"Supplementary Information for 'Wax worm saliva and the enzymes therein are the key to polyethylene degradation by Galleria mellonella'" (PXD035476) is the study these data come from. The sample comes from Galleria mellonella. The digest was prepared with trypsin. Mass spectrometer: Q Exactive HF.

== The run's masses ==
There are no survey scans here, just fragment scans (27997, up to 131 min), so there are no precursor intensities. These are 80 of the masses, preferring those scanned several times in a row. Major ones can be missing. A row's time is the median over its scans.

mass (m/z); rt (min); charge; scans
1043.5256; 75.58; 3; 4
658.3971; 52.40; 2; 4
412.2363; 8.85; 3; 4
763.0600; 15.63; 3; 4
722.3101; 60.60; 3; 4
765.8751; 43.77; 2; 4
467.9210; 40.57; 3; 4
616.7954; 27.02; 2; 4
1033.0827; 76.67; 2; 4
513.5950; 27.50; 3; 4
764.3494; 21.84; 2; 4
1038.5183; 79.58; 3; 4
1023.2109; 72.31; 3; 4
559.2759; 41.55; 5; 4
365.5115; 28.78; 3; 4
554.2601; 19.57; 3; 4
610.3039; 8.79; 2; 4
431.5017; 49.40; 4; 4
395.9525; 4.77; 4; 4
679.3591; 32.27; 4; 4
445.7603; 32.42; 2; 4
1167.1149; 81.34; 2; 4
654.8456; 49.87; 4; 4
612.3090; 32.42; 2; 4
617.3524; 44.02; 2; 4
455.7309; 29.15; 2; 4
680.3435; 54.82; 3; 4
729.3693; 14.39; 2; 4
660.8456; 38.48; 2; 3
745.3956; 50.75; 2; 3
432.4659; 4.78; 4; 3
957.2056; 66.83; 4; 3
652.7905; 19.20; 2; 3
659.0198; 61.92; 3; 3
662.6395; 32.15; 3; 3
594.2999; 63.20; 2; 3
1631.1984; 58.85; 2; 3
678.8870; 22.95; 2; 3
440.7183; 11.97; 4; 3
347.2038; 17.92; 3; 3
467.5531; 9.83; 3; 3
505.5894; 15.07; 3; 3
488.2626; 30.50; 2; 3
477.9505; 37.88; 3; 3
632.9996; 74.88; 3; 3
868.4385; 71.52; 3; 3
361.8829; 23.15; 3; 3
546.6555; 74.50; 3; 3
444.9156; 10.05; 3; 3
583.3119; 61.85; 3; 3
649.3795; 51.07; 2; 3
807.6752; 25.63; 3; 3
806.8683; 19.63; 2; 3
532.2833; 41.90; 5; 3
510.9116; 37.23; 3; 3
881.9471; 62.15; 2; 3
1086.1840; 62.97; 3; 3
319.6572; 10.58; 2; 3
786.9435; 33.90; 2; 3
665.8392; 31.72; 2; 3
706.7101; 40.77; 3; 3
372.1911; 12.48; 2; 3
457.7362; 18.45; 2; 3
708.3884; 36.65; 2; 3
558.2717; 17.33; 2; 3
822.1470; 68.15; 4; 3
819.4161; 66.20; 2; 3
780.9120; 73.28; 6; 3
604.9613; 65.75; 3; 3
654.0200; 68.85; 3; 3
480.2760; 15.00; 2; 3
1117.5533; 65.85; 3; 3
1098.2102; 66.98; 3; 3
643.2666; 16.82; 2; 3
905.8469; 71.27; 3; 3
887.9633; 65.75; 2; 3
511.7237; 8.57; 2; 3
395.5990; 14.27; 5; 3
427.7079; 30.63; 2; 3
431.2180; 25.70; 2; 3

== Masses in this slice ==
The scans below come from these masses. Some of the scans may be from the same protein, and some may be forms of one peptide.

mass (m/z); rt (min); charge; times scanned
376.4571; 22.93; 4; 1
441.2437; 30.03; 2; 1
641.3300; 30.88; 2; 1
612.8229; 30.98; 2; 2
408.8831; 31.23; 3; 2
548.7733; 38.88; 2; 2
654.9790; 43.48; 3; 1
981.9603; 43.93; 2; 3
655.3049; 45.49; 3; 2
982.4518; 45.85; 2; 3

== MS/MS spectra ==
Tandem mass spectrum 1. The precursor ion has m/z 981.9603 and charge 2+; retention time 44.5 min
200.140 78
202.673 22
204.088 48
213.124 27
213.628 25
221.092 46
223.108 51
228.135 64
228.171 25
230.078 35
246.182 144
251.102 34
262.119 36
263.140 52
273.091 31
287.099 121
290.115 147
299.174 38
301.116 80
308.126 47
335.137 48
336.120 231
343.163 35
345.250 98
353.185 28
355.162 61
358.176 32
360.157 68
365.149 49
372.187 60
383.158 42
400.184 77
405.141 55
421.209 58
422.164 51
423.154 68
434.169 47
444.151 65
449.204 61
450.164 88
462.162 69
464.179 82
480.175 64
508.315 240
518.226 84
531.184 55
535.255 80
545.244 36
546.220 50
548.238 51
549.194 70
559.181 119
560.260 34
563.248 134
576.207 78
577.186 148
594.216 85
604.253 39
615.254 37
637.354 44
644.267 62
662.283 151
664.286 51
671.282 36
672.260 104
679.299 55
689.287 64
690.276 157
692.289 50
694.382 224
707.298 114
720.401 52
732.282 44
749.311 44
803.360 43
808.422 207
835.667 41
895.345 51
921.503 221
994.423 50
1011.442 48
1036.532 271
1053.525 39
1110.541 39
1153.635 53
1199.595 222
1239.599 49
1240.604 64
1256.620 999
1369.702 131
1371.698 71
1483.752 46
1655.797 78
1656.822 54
Sequence: GSYGDNIGYDINGEYVVK (99%)
Explained peaks:
- 1256.620: y_11+
- 1036.532: y_9+
- 508.315: y_4+
- 336.120: internal YGD
- 694.382: y_6+
- 1199.595: y_10+
- 921.503: y_8+
- 808.422: y_7+
- 690.276: b_7-NH3+
- 577.186: b_6-NH3+
- 290.115: b_3-H2O+
- 246.182: y_2+
- 1369.702: y_12+
- 287.099: internal GDN
- 707.298: b_7+
- 345.250: y_3+
- 450.164: internal YGDN
- 594.216: b_6+
- 464.179: internal NGEY
- 301.116: internal NGE
- 576.207: b_6-H2O+
- 200.140: internal NI-CO
- 1655.797: y_15+
- 400.184: internal GDNI
- 462.162: b_5-H2O+
- 423.154: internal SYGD
- 228.135: internal NI
- 1240.604: y_11-NH3+ 13C
- 480.175: b_5+
- 689.287: b_7-H2O+
- 449.204: internal IGYD
- 263.140: internal YV
- 223.108: internal SY-CO
- 1239.599: y_11-NH3+
- 365.149: b_4+
- 308.126: b_3+
- 1483.752: y_13+
- 221.092: internal YG
- 637.354: y_5+
- 343.163: internal DNI
- 230.078: internal DN
- 251.102: internal SY
- 228.171: y_2-H2O+

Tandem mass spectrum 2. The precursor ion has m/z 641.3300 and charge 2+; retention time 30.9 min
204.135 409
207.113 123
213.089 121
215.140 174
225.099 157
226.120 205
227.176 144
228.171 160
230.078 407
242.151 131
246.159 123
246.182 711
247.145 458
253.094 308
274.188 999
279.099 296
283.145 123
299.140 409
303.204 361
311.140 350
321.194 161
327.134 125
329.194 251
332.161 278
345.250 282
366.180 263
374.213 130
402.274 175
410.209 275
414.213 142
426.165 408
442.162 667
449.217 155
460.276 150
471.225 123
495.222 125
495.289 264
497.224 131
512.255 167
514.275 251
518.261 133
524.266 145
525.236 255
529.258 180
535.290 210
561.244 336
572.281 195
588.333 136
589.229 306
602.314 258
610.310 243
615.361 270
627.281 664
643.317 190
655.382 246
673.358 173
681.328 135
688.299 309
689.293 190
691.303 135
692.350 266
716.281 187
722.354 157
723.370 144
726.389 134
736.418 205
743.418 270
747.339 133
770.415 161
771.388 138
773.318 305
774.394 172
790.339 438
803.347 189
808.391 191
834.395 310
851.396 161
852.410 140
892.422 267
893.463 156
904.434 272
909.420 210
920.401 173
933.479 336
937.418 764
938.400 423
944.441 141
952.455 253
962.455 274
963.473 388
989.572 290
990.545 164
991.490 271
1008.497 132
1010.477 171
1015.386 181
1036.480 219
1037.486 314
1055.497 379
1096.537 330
Sequence: K[Carbamidomethyl]YYDYFVVK (85%)
Explained peaks:
- 937.418: b_6+
- 246.182: y_2+
- 442.162: internal YYD
- 627.281: b_4+
- 790.339: b_5+
- 426.165: internal DYF
- 933.479: y_7+
- 1096.537: y_8+
- 589.229: internal YDYF
- 773.318: b_5-NH3+
- 345.250: y_3+
- 332.161: b_2-NH3+
- 410.209: internal YFV
- 525.236: internal DYFV
- 655.382: y_5+
- 1036.480: b_7+
- 909.420: a_6+
- 512.255: b_3+
- 770.415: y_6+
- 321.194: a_2+
- 228.171: y_2-H2O+
- 495.222: b_3-NH3+

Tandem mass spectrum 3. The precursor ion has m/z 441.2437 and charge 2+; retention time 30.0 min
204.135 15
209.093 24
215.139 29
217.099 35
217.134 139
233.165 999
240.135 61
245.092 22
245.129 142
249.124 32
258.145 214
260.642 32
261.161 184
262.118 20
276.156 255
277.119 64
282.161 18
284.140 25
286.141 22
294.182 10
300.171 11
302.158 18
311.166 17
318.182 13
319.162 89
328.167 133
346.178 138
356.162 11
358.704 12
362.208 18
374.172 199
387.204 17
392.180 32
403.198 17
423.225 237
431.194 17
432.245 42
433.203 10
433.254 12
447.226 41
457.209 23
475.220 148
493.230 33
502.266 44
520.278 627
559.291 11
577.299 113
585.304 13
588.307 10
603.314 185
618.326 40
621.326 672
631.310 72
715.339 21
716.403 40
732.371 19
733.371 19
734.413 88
Sequence: FITPFEK (99%)
Explained peaks:
- 233.165: a_2+
- 621.326: y_5+
- 520.278: y_4+
- 276.156: y_2+
- 423.225: y_3+
- 258.145: y_2-H2O+
- 374.172: internal PFE
- 603.314: y_5-H2O+
- 261.161: b_2+
- 475.220: internal TPFE
- 245.129: internal PF
- 217.134: internal PF-CO
- 346.178: internal TPF
- 328.167: internal TPF-H2O
- 734.413: y_6+
- 277.119: internal FE
- 502.266: y_4-H2O+
- 716.403: y_6-H2O+
- 249.124: internal FE-CO
- 260.642: y_4++
- 215.139: internal IT
- 302.158: y_5-H2O++
- 362.208: b_3+
- 311.166: y_5++
- 358.704: y_6-H2O++
- 356.162: internal PFE-H2O

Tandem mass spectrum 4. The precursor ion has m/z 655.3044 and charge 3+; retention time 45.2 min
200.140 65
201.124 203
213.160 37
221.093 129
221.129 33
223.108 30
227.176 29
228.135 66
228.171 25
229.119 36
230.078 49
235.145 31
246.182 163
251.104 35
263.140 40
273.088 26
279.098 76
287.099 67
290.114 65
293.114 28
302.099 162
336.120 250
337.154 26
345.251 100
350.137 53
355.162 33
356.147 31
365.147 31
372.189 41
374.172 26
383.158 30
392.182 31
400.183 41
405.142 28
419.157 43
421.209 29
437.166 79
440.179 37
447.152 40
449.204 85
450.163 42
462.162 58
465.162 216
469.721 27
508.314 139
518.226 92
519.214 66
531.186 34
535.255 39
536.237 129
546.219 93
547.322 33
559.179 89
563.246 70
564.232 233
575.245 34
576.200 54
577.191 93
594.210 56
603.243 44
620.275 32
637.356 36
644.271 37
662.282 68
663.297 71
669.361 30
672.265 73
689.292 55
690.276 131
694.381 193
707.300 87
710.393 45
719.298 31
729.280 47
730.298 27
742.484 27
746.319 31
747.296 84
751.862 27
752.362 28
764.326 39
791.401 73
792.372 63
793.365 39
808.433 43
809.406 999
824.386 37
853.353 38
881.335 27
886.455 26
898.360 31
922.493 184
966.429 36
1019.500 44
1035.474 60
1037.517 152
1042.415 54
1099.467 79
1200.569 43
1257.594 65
Relative to scan 1, the neutral mass is about 0.99 Da heavier. The peaks in common include that scan's b_4+, b_6+, b_7+, y_2+, y_3+, y_4+, y_5+ and y_6+. Moved by the same mass: that scan's y_7+ to 809.406, y_8+ to 922.493, y_9+ to 1037.517, y_10+ to 1200.569, y_11+ to 1257.594.
Sequence: GSYGDNIGYDIN[Deamidated]GEYVVK (99%)
Explained peaks:
- 809.406: y_7+
- 336.120: internal YGD
- 465.162: internal N[Deamidated]GEY
- 201.124: internal DI-CO
- 694.381: y_6+
- 922.493: y_8+
- 246.182: y_2+
- 302.099: internal N[Deamidated]GE
- 1037.517: y_9+
- 508.314: y_4+
- 690.276: b_7-NH3+
- 221.093: internal YG
- 345.251: y_3+
- 577.191: b_6-NH3+
- 707.300: b_7+
- 449.204: internal IGYD
- 747.296: b_8-NH3+
- 279.098: internal YD
- 791.401: y_7-H2O+
- 287.099: internal GDN
- 228.135: internal NI
- 1257.594: y_11+
- 200.140: internal NI-CO
- 290.114: b_3-H2O+
- 792.372: y_7-NH3+
- 462.162: b_5-H2O+
- 594.210: b_6+
- 689.292: b_7-H2O+
- 576.200: b_6-H2O+
- 1042.415: b_10+
- 350.137: internal GEY
- 230.078: internal DN
- 1019.500: y_9-H2O+
- 1200.569: y_10+
- 450.163: internal YGDN
- 400.183: internal GDNI
- 263.140: internal YV
- 764.326: b_8+
- 637.356: y_5+
- 229.119: internal DI
- 251.104: internal SY
- 365.147: b_4+
- 746.319: b_8-H2O+
- 235.145: internal YV-CO
- 392.182: internal YDI
- 223.108: internal SY-CO
- 293.114: internal EY
- 337.154: a_4+
- 228.171: y_2-H2O+

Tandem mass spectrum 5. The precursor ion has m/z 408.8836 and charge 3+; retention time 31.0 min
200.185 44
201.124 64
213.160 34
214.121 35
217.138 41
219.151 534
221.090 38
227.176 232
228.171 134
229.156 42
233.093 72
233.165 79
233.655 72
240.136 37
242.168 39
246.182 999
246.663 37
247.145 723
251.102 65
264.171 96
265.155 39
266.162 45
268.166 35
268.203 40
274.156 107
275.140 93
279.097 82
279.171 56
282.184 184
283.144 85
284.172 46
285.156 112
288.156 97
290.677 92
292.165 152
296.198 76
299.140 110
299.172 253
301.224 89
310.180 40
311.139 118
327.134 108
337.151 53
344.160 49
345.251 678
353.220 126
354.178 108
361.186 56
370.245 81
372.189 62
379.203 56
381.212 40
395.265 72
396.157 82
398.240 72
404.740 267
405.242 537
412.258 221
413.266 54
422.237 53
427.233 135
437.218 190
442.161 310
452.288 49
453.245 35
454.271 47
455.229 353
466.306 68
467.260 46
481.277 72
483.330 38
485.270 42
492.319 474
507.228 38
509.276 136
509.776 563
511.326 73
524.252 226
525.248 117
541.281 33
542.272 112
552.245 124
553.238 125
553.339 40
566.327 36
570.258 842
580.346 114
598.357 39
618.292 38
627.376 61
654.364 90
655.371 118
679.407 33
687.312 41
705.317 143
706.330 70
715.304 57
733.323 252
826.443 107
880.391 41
Compared with scan 2, this peptide measures about 57.02 Da lighter. Shared peaks include scan 2's y_2+ and y_3+. Moved by the same mass: that scan's b_3+ to 455.229, b_4+ to 570.258, b_5+ to 733.323, b_6+ to 880.391.
Sequence: KYYDYFVVK (99%)
Explained peaks:
- 246.182: y_2+
- 570.258: b_4+
- 345.251: y_3+
- 492.319: y_4+
- 455.229: b_3+
- 442.161: internal YYD
- 733.323: b_5+
- 437.218: b_3-H2O+
- 292.165: b_2+
- 509.276: internal YFVV
- 427.233: a_3+
- 228.171: y_2-H2O+
- 553.238: b_4-NH3+
- 552.245: b_4-H2O+
- 274.156: b_2-H2O+
- 264.171: a_2+
- 275.140: b_2-NH3+
- 715.304: b_5-H2O+
- 229.156: y_2-NH3+
- 880.391: b_6+
- 246.663: y_4++

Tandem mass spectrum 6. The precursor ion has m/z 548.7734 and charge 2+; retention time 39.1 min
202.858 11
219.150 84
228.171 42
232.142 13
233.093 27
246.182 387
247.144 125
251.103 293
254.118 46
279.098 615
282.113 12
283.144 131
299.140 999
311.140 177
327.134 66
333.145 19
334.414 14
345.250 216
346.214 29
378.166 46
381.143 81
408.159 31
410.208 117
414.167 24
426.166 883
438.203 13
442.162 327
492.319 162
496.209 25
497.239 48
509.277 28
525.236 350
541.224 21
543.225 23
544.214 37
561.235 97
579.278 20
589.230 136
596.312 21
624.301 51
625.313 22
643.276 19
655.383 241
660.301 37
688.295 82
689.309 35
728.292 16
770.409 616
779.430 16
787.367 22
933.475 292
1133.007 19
Against scan 5, this peptide measures about 128.10 Da lighter. Shared peaks include that scan's y_2+, y_3+ and y_4+. Moved by the same mass: that scan's b_3+ to 327.134 (b_2+ here), b_4+ to 442.162 (b_3+ here).
Sequence: YYDYFVVK (99%)
Explained peaks:
- 299.140: a_2+
- 426.166: internal DYF
- 770.409: y_6+
- 279.098: internal YD
- 246.182: y_2+
- 525.236: internal DYFV
- 442.162: b_3+
- 251.103: internal YD-CO
- 933.475: y_7+
- 655.383: y_5+
- 345.250: y_3+
- 311.140: internal YF
- 492.319: y_4+
- 589.230: internal YDYF
- 283.144: internal YF-CO
- 247.144: internal FV
- 410.208: internal YFV
- 219.150: internal FV-CO
- 327.134: b_2+
- 228.171: y_2-H2O+
- 346.214: internal FVV
- 509.277: internal YFVV
- 414.167: a_3+

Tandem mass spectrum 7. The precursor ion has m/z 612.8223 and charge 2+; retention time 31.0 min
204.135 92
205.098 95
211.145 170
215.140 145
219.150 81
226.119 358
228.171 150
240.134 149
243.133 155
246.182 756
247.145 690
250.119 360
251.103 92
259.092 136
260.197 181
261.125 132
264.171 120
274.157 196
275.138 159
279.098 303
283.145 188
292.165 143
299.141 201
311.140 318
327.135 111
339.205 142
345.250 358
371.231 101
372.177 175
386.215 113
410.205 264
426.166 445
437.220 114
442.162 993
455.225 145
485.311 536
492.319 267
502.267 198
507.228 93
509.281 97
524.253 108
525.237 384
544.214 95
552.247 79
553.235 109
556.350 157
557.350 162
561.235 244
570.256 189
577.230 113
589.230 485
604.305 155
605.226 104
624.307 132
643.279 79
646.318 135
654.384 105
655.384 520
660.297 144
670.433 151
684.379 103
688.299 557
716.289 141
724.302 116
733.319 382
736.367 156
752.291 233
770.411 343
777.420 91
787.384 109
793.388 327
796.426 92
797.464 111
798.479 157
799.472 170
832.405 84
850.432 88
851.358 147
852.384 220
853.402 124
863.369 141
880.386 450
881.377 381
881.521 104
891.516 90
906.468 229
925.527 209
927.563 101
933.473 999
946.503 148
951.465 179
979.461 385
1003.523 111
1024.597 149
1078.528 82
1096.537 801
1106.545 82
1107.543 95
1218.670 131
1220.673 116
Same neutral mass as scan 5, in a different charge state and at about the same time. The peaks in common include that scan's b_2+, b_3+, b_4+, b_5+, b_6+, y_2+, y_3+ and y_4+.
Sequence: KYYDYFVVK (99%)
Explained peaks:
- 933.473: y_7+
- 442.162: internal YYD
- 1096.537: y_8+
- 246.182: y_2+
- 655.384: y_5+
- 589.230: internal YDYF
- 880.386: b_6+
- 426.166: internal DYF
- 979.461: b_7+
- 525.237: internal DYFV
- 733.319: b_5+
- 345.250: y_3+
- 770.411: y_6+
- 492.319: y_4+
- 410.205: internal YFV
- 274.157: b_2-H2O+
- 570.256: b_4+
- 951.465: a_7+
- 275.138: b_2-NH3+
- 604.305: prec-NH3++
- 228.171: y_2-H2O+
- 455.225: b_3+
- 292.165: b_2+
- 863.369: b_6-NH3+
- 716.289: b_5-NH3+
- 264.171: a_2+
- 437.220: b_3-H2O+
- 553.235: b_4-NH3+
- 605.226: internal YYDY
- 1078.528: b_8+
- 552.247: b_4-H2O+

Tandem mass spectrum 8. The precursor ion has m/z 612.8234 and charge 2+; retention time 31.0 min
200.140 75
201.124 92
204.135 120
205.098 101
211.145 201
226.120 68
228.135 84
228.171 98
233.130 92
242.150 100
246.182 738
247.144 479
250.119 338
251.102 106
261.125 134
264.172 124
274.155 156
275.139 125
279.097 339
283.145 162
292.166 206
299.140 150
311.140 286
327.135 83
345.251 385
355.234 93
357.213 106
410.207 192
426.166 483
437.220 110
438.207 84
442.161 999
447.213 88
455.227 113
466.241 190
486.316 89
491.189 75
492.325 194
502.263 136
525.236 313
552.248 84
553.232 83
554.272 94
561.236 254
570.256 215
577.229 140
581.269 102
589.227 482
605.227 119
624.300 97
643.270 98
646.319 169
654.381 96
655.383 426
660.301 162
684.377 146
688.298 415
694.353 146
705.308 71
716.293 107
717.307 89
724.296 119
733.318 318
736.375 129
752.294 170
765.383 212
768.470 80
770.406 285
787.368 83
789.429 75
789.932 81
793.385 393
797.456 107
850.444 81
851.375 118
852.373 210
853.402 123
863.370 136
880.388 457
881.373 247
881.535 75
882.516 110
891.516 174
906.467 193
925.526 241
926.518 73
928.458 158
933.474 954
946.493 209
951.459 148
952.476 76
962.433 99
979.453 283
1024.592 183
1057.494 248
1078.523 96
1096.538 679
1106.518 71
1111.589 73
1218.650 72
Same precursor as scan 7 and at about the same time. Shared peaks include scan 7's b_8+, y_2+, y_3+, y_4+, y_5+, y_6+, y_7+ and y_8+.
Sequence: KYYDYFVVK (99%)
Explained peaks:
- 442.161: internal YYD
- 933.474: y_7+
- 246.182: y_2+
- 1096.538: y_8+
- 426.166: internal DYF
- 589.227: internal YDYF
- 880.388: b_6+
- 655.383: y_5+
- 345.251: y_3+
- 733.318: b_5+
- 525.236: internal DYFV
- 770.406: y_6+
- 979.453: b_7+
- 570.256: b_4+
- 292.166: b_2+
- 492.325: y_4+
- 410.207: internal YFV
- 274.155: b_2-H2O+
- 951.459: a_7+
- 863.370: b_6-NH3+
- 275.139: b_2-NH3+
- 264.172: a_2+
- 605.227: internal YYDY
- 455.227: b_3+
- 437.220: b_3-H2O+
- 716.293: b_5-NH3+
- 962.433: b_7-NH3+
- 228.171: y_2-H2O+
- 1078.523: b_8+
- 438.207: b_3-NH3+
- 552.248: b_4-H2O+
- 553.232: b_4-NH3+

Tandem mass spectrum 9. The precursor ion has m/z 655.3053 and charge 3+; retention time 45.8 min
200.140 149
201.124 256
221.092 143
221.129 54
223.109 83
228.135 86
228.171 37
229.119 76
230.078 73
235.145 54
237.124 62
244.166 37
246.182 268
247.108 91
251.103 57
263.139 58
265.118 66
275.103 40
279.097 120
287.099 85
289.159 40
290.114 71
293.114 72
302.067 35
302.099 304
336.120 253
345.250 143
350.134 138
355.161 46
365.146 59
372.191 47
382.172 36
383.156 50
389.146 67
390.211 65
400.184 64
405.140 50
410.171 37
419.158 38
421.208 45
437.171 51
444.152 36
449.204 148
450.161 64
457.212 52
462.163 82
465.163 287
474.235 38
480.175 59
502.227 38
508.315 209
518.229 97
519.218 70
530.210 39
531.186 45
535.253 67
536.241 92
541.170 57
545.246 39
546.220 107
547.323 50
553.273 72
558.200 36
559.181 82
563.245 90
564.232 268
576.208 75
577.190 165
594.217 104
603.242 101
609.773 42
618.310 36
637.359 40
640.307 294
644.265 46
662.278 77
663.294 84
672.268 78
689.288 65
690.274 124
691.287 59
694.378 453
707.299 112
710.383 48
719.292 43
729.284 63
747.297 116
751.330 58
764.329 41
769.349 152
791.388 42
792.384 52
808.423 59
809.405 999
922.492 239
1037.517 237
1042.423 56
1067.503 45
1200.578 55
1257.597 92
Same precursor as scan 4. Recurring here: scan 4's y_4+, y_5+, y_6+, y_7+, y_8+, y_9+, y_10+ and y_11+.
Sequence: GSYGDNIGYDIN[Deamidated]GEYVVK (99%)
Explained peaks:
- 809.405: y_7+
- 694.378: y_6+
- 302.099: internal N[Deamidated]GE
- 465.163: internal N[Deamidated]GEY
- 246.182: y_2+
- 336.120: internal YGD
- 922.492: y_8+
- 1037.517: y_9+
- 508.315: y_4+
- 577.190: b_6-NH3+
- 449.204: internal IGYD
- 345.250: y_3+
- 350.134: internal GEY
- 690.274: b_7-NH3+
- 747.297: b_8-NH3+
- 707.299: b_7+
- 594.217: b_6+
- 1257.597: y_11+
- 287.099: internal GDN
- 462.163: b_5-H2O+
- 576.208: b_6-H2O+
- 290.114: b_3-H2O+
- 689.288: b_7-H2O+
- 400.184: internal GDNI
- 450.161: internal YGDN
- 480.175: b_5+
- 365.146: b_4+
- 1042.423: b_10+
- 1200.578: y_10+
- 792.384: y_7-NH3+
- 791.388: y_7-H2O+
- 764.329: b_8+
- 637.359: y_5+
- 228.171: y_2-H2O+

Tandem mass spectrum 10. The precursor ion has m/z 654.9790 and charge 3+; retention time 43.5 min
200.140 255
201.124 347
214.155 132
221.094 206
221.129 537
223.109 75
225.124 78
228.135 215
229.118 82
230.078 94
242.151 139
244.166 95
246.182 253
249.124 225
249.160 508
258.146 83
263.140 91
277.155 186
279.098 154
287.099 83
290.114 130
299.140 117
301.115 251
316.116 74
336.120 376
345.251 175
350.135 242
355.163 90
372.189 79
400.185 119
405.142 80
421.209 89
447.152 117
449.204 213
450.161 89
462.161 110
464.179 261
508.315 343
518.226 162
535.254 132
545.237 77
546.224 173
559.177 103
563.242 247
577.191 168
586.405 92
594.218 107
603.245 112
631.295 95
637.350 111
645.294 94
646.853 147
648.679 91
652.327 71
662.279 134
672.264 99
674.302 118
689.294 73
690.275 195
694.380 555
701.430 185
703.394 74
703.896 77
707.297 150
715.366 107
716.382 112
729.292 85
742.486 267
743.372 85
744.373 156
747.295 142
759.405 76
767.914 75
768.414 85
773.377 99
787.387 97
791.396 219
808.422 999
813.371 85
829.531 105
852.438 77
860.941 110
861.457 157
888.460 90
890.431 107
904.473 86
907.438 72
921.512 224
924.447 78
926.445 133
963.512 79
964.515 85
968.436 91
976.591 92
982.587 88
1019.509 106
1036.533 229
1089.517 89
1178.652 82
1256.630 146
The same neutral mass as scan 1, at another charge. The peaks in common include scan 1's y_3+, y_4+, y_5+, y_6+, y_7+, y_8+, y_9+ and y_11+.
Sequence: GSYGDNIGYDINGEYVVK (99%)
Explained peaks:
- 808.422: y_7+
- 694.380: y_6+
- 336.120: internal YGD
- 508.315: y_4+
- 464.179: internal NGEY
- 246.182: y_2+
- 301.115: internal NGE
- 350.135: internal GEY
- 1036.533: y_9+
- 921.512: y_8+
- 791.396: y_7-NH3+
- 449.204: internal IGYD
- 690.275: b_7-NH3+
- 345.251: y_3+
- 577.191: b_6-NH3+
- 707.297: b_7+
- 1256.630: y_11+
- 747.295: b_8-NH3+
- 290.114: b_3-H2O+
- 400.185: internal GDNI
- 637.350: y_5+
- 462.161: b_5-H2O+
- 594.218: b_6+
- 1019.509: y_9-NH3+
- 450.161: internal YGDN
- 904.473: y_8-NH3+
- 287.099: internal GDN
- 689.294: b_7-H2O+

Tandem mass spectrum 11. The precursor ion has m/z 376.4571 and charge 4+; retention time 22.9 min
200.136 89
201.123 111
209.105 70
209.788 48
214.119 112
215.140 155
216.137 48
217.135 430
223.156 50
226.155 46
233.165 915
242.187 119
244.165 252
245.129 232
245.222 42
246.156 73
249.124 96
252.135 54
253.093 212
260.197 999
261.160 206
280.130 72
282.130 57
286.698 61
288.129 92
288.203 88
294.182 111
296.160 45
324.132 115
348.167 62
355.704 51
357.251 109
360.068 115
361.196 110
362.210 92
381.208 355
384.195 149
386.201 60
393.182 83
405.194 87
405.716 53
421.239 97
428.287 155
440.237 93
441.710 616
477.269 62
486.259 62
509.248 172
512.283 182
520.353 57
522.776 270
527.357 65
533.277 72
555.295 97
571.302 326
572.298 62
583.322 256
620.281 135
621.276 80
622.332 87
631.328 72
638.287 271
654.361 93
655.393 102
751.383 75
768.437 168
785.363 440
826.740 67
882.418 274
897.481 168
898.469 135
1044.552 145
Against scan 3, the neutral mass is about 621.33 Da heavier. The peaks in common include scan 3's b_2+ and b_3+. Moved by the same mass, divided by the ion's charge: that scan's y_2+ to 897.481 (y_7+ here), y_3+ to 1044.552 (y_8+ here), y_4++ to 571.302 (y_9++ here).
Sequence: FITPFEK[Carbamidomethyl]AHDIK (70%)
Explained peaks:
- 260.197: y_2+
- 233.165: a_2+
- 381.208: y_9+++
- 571.302: y_9++
- 522.776: y_8++
- 583.322: y_5+
- 261.160: b_2+
- 512.283: y_4+
- 509.248: internal K[Carbamidomethyl]AHD
- 897.481: y_7+
- 768.437: y_6+
- 1044.552: y_8+
- 242.187: y_2-H2O+
- 324.132: internal AHD
- 440.237: y_7-H2O++
- 362.210: b_3+
- 533.277: internal FEK[Carbamidomethyl]A
- 386.201: internal EK[Carbamidomethyl]A

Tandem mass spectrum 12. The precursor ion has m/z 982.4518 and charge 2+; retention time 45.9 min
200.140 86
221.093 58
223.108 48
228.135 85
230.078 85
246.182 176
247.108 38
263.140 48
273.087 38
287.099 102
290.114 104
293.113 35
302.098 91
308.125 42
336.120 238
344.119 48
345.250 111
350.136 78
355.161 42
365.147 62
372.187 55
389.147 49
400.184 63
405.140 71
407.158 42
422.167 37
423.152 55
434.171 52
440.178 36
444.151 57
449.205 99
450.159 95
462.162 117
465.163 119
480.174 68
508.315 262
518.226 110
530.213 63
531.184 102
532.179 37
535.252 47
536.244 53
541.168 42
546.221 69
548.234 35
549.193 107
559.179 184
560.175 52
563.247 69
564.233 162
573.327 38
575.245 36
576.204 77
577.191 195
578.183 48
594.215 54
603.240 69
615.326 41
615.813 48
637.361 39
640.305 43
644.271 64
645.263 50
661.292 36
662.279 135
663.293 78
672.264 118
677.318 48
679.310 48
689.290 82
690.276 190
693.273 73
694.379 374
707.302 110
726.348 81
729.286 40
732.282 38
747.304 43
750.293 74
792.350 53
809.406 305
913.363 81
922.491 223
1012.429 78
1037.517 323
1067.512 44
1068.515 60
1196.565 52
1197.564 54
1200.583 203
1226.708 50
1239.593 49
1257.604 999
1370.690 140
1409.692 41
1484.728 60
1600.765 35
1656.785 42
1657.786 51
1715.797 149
Same neutral mass as scan 4, at another charge. Recurring here: that scan's y_4+, y_5+, y_6+, y_7+, y_8+, y_9+, y_10+ and y_11+.
Sequence: GSYGDNIGYDIN[Deamidated]GEYVVK (99%)
Explained peaks:
- 1257.604: y_11+
- 694.379: y_6+
- 1037.517: y_9+
- 809.406: y_7+
- 508.315: y_4+
- 336.120: internal YGD
- 922.491: y_8+
- 1200.583: y_10+
- 577.191: b_6-NH3+
- 690.276: b_7-NH3+
- 246.182: y_2+
- 1370.690: y_12+
- 465.163: internal N[Deamidated]GEY
- 462.162: b_5-H2O+
- 345.250: y_3+
- 707.302: b_7+
- 290.114: b_3-H2O+
- 287.099: internal GDN
- 449.205: internal IGYD
- 302.098: internal N[Deamidated]GE
- 200.140: internal NI-CO
- 230.078: internal DN
- 228.135: internal NI
- 689.290: b_7-H2O+
- 350.136: internal GEY
- 576.204: b_6-H2O+
- 480.174: b_5+
- 400.184: internal GDNI
- 365.147: b_4+
- 1484.728: y_13+
- 221.093: internal YG
- 423.152: internal SYGD
- 594.215: b_6+
- 1657.786: y_15+ 13C
- 1239.593: y_11-H2O+
- 263.140: internal YV
- 679.310: a_7+
- 308.125: b_3+
- 1656.785: y_15+
- 637.361: y_5+
- 293.113: internal EY

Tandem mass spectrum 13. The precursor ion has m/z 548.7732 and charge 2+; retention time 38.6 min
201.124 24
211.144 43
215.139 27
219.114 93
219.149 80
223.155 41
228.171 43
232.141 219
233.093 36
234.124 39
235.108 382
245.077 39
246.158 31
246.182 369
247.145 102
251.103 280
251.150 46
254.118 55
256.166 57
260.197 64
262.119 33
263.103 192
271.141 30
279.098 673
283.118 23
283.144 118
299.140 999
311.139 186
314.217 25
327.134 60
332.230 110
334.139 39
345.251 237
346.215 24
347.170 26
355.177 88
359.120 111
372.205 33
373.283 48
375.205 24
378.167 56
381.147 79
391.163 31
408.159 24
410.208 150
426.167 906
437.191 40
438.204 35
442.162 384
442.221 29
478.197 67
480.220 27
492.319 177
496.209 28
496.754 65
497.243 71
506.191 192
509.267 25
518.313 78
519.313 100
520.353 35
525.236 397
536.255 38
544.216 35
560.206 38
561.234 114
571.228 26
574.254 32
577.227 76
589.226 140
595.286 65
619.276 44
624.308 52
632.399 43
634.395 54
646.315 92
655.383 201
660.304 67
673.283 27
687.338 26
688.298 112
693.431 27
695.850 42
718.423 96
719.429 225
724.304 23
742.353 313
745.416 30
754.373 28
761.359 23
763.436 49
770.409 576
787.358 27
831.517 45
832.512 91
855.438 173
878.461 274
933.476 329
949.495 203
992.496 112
The same precursor as scan 6. Shared peaks include that scan's b_2+, b_3+, y_2+, y_3+, y_4+, y_5+, y_6+ and y_7+.
Sequence: YYDYFVVK (99%)
Explained peaks:
- 299.140: a_2+
- 426.167: internal DYF
- 770.409: y_6+
- 525.236: internal DYFV
- 442.162: b_3+
- 246.182: y_2+
- 933.476: y_7+
- 345.251: y_3+
- 655.383: y_5+
- 492.319: y_4+
- 410.208: internal YFV
- 589.226: internal YDYF
- 327.134: b_2+
- 228.171: y_2-H2O+
- 346.215: internal FVV

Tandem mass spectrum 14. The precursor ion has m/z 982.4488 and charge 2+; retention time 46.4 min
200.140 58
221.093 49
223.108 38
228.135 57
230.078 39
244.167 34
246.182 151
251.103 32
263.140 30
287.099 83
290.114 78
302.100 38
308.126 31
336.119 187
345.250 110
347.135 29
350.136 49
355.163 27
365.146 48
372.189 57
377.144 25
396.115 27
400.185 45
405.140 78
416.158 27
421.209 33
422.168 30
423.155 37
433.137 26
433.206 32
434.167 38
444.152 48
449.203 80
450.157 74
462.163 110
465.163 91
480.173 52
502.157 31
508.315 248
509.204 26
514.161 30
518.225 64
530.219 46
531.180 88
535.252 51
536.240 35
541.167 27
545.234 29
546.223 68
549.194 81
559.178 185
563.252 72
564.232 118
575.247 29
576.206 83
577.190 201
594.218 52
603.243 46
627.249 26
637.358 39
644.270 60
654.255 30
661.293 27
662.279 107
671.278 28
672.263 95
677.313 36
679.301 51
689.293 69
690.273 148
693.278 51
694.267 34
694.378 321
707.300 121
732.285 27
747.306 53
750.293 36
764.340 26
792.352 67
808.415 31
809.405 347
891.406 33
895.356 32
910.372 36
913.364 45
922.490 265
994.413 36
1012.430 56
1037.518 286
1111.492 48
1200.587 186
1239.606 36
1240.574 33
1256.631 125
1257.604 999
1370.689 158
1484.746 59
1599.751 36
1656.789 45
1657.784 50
Same precursor as scan 12. Shared peaks include scan 12's y_7+, y_8+, y_9+, y_10+, y_11+, y_12+, y_13+ and y_15+.
Sequence: GSYGDNIGYDIN[Deamidated]GEYVVK (99%)
Explained peaks:
- 1257.604: y_11+
- 809.405: y_7+
- 694.378: y_6+
- 1037.518: y_9+
- 922.490: y_8+
- 508.315: y_4+
- 577.190: b_6-NH3+
- 336.119: internal YGD
- 1200.587: y_10+
- 1370.689: y_12+
- 246.182: y_2+
- 690.273: b_7-NH3+
- 707.300: b_7+
- 462.163: b_5-H2O+
- 345.250: y_3+
- 465.163: internal N[Deamidated]GEY
- 287.099: internal GDN
- 576.206: b_6-H2O+
- 449.203: internal IGYD
- 290.114: b_3-H2O+
- 689.293: b_7-H2O+
- 1484.746: y_13+
- 200.140: internal NI-CO
- 228.135: internal NI
- 747.306: b_8-NH3+
- 594.218: b_6+
- 480.173: b_5+
- 1657.784: y_15+ 13C
- 350.136: internal GEY
- 221.093: internal YG
- 365.146: b_4+
- 400.185: internal GDNI
- 1656.789: y_15+
- 230.078: internal DN
- 637.358: y_5+
- 223.108: internal SY-CO
- 302.100: internal N[Deamidated]GE
- 423.155: internal SYGD
- 1239.606: y_11-H2O+
- 1599.751: y_14+
- 910.372: b_9-NH3+
- 1240.574: y_11-NH3+
- 251.103: internal SY
- 308.126: b_3+
- 263.140: internal YV
- 347.135: b_4-H2O+

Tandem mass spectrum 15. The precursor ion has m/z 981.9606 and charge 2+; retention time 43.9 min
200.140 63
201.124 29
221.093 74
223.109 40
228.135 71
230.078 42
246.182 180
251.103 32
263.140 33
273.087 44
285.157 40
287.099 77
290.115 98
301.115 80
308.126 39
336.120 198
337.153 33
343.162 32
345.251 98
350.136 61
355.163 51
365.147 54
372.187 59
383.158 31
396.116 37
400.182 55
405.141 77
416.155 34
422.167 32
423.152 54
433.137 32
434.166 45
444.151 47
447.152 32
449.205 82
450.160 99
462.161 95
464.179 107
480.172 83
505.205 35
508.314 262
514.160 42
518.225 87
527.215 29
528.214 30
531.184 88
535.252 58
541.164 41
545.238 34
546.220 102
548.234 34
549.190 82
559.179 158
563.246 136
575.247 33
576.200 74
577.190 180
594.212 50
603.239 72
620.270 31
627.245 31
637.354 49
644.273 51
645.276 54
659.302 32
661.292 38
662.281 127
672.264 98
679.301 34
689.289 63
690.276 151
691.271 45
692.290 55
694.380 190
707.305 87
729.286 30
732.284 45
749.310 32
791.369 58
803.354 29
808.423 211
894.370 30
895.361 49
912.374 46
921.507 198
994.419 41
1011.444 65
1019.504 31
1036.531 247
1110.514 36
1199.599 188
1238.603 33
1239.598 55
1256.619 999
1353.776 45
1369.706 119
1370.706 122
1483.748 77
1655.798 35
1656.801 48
The same precursor as scan 1. Recurring here: scan 1's y_7+, y_8+, y_9+, y_10+, y_11+, y_12+, y_13+ and y_15+.
Sequence: GSYGDNIGYDINGEYVVK (99%)
Explained peaks:
- 1256.619: y_11+
- 508.314: y_4+
- 1036.531: y_9+
- 808.423: y_7+
- 336.120: internal YGD
- 921.507: y_8+
- 694.380: y_6+
- 1199.599: y_10+
- 246.182: y_2+
- 577.190: b_6-NH3+
- 690.276: b_7-NH3+
- 1370.706: y_12+ 13C
- 1369.706: y_12+
- 464.179: internal NGEY
- 345.251: y_3+
- 290.115: b_3-H2O+
- 462.161: b_5-H2O+
- 707.305: b_7+
- 480.172: b_5+
- 449.205: internal IGYD
- 301.115: internal NGE
- 287.099: internal GDN
- 1483.748: y_13+
- 221.093: internal YG
- 228.135: internal NI
- 689.289: b_7-H2O+
- 200.140: internal NI-CO
- 350.136: internal GEY
- 400.182: internal GDNI
- 1239.598: y_11-NH3+
- 365.147: b_4+
- 423.152: internal SYGD
- 594.212: b_6+
- 637.354: y_5+
- 1656.801: y_15+ 13C
- 230.078: internal DN
- 223.109: internal SY-CO
- 285.157: internal NIG
- 308.126: b_3+
- 1655.798: y_15+
- 263.140: internal YV
- 337.153: a_4+
- 1238.603: y_11-H2O+
- 343.162: internal DNI
- 251.103: internal SY
- 1019.504: y_9-NH3+

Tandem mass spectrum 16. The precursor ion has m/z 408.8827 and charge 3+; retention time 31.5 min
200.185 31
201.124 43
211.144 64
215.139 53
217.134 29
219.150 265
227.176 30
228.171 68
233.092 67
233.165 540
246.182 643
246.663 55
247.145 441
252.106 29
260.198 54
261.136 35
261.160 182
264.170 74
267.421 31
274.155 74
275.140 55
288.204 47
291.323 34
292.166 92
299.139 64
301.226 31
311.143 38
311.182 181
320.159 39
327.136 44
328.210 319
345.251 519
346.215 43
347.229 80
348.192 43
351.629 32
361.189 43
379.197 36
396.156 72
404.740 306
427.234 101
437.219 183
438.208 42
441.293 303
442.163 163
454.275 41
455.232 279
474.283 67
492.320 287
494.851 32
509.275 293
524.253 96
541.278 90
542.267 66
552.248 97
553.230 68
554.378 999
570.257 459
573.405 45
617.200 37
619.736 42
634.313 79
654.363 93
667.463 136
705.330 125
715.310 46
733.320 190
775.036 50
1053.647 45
Same precursor as scan 5. Recurring here: that scan's b_2+, b_3+, b_4+, b_5+, y_2+, y_3+, y_4+ and y_4++.
Sequence: KYYDYFVVK (99%)
Explained peaks:
- 246.182: y_2+
- 345.251: y_3+
- 570.257: b_4+
- 509.275: internal YFVV
- 492.320: y_4+
- 455.232: b_3+
- 733.320: b_5+
- 437.219: b_3-H2O+
- 442.163: internal YYD
- 705.330: a_5+
- 427.234: a_3+
- 552.248: b_4-H2O+
- 292.166: b_2+
- 264.170: a_2+
- 274.155: b_2-H2O+
- 228.171: y_2-H2O+
- 553.230: b_4-NH3+
- 275.140: b_2-NH3+
- 246.663: y_4++
- 715.310: b_5-H2O+
- 346.215: internal FVV
- 438.208: b_3-NH3+

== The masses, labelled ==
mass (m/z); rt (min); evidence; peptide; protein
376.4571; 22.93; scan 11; FITPFEK[Carbamidomethyl]AHDIK (uncertain); Apolipophorin isoform X1 (A0A6J1X726), if the peptide is right
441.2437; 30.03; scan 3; FITPFEK; Apolipophorin isoform X1 (A0A6J1X726)
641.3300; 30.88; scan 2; K[Carbamidomethyl]YYDYFVVK; Apolipophorin isoform X1 (A0A6J1X726)
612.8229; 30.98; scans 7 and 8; KYYDYFVVK; Apolipophorin isoform X1 (A0A6J1X726)
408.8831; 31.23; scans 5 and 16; KYYDYFVVK; Apolipophorin isoform X1 (A0A6J1X726)
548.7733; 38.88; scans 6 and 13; YYDYFVVK; Apolipophorin isoform X1 (A0A6J1X726)
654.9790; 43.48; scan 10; GSYGDNIGYDINGEYVVK; Apolipophorin isoform X1 (A0A6J1X726)
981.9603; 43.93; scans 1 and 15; GSYGDNIGYDINGEYVVK; Apolipophorin isoform X1 (A0A6J1X726)
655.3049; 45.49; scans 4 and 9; GSYGDNIGYDIN[Deamidated]GEYVVK; Apolipophorin isoform X1 (A0A6J1X726)
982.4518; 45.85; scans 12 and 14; GSYGDNIGYDIN[Deamidated]GEYVVK; Apolipophorin isoform X1 (A0A6J1X726)

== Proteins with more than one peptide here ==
- Scans 1, 2, 3, 4, 5, 6, 7, 8, 9, 10, 12, 13, 14, 15 and 16: 4 peptides of Apolipophorin isoform X1 (LOC113521068, A0A6J1X726). These scans cover residues 1669-1686 and 1694-1709 of its 3305 residues. Scan 11 may belong here too.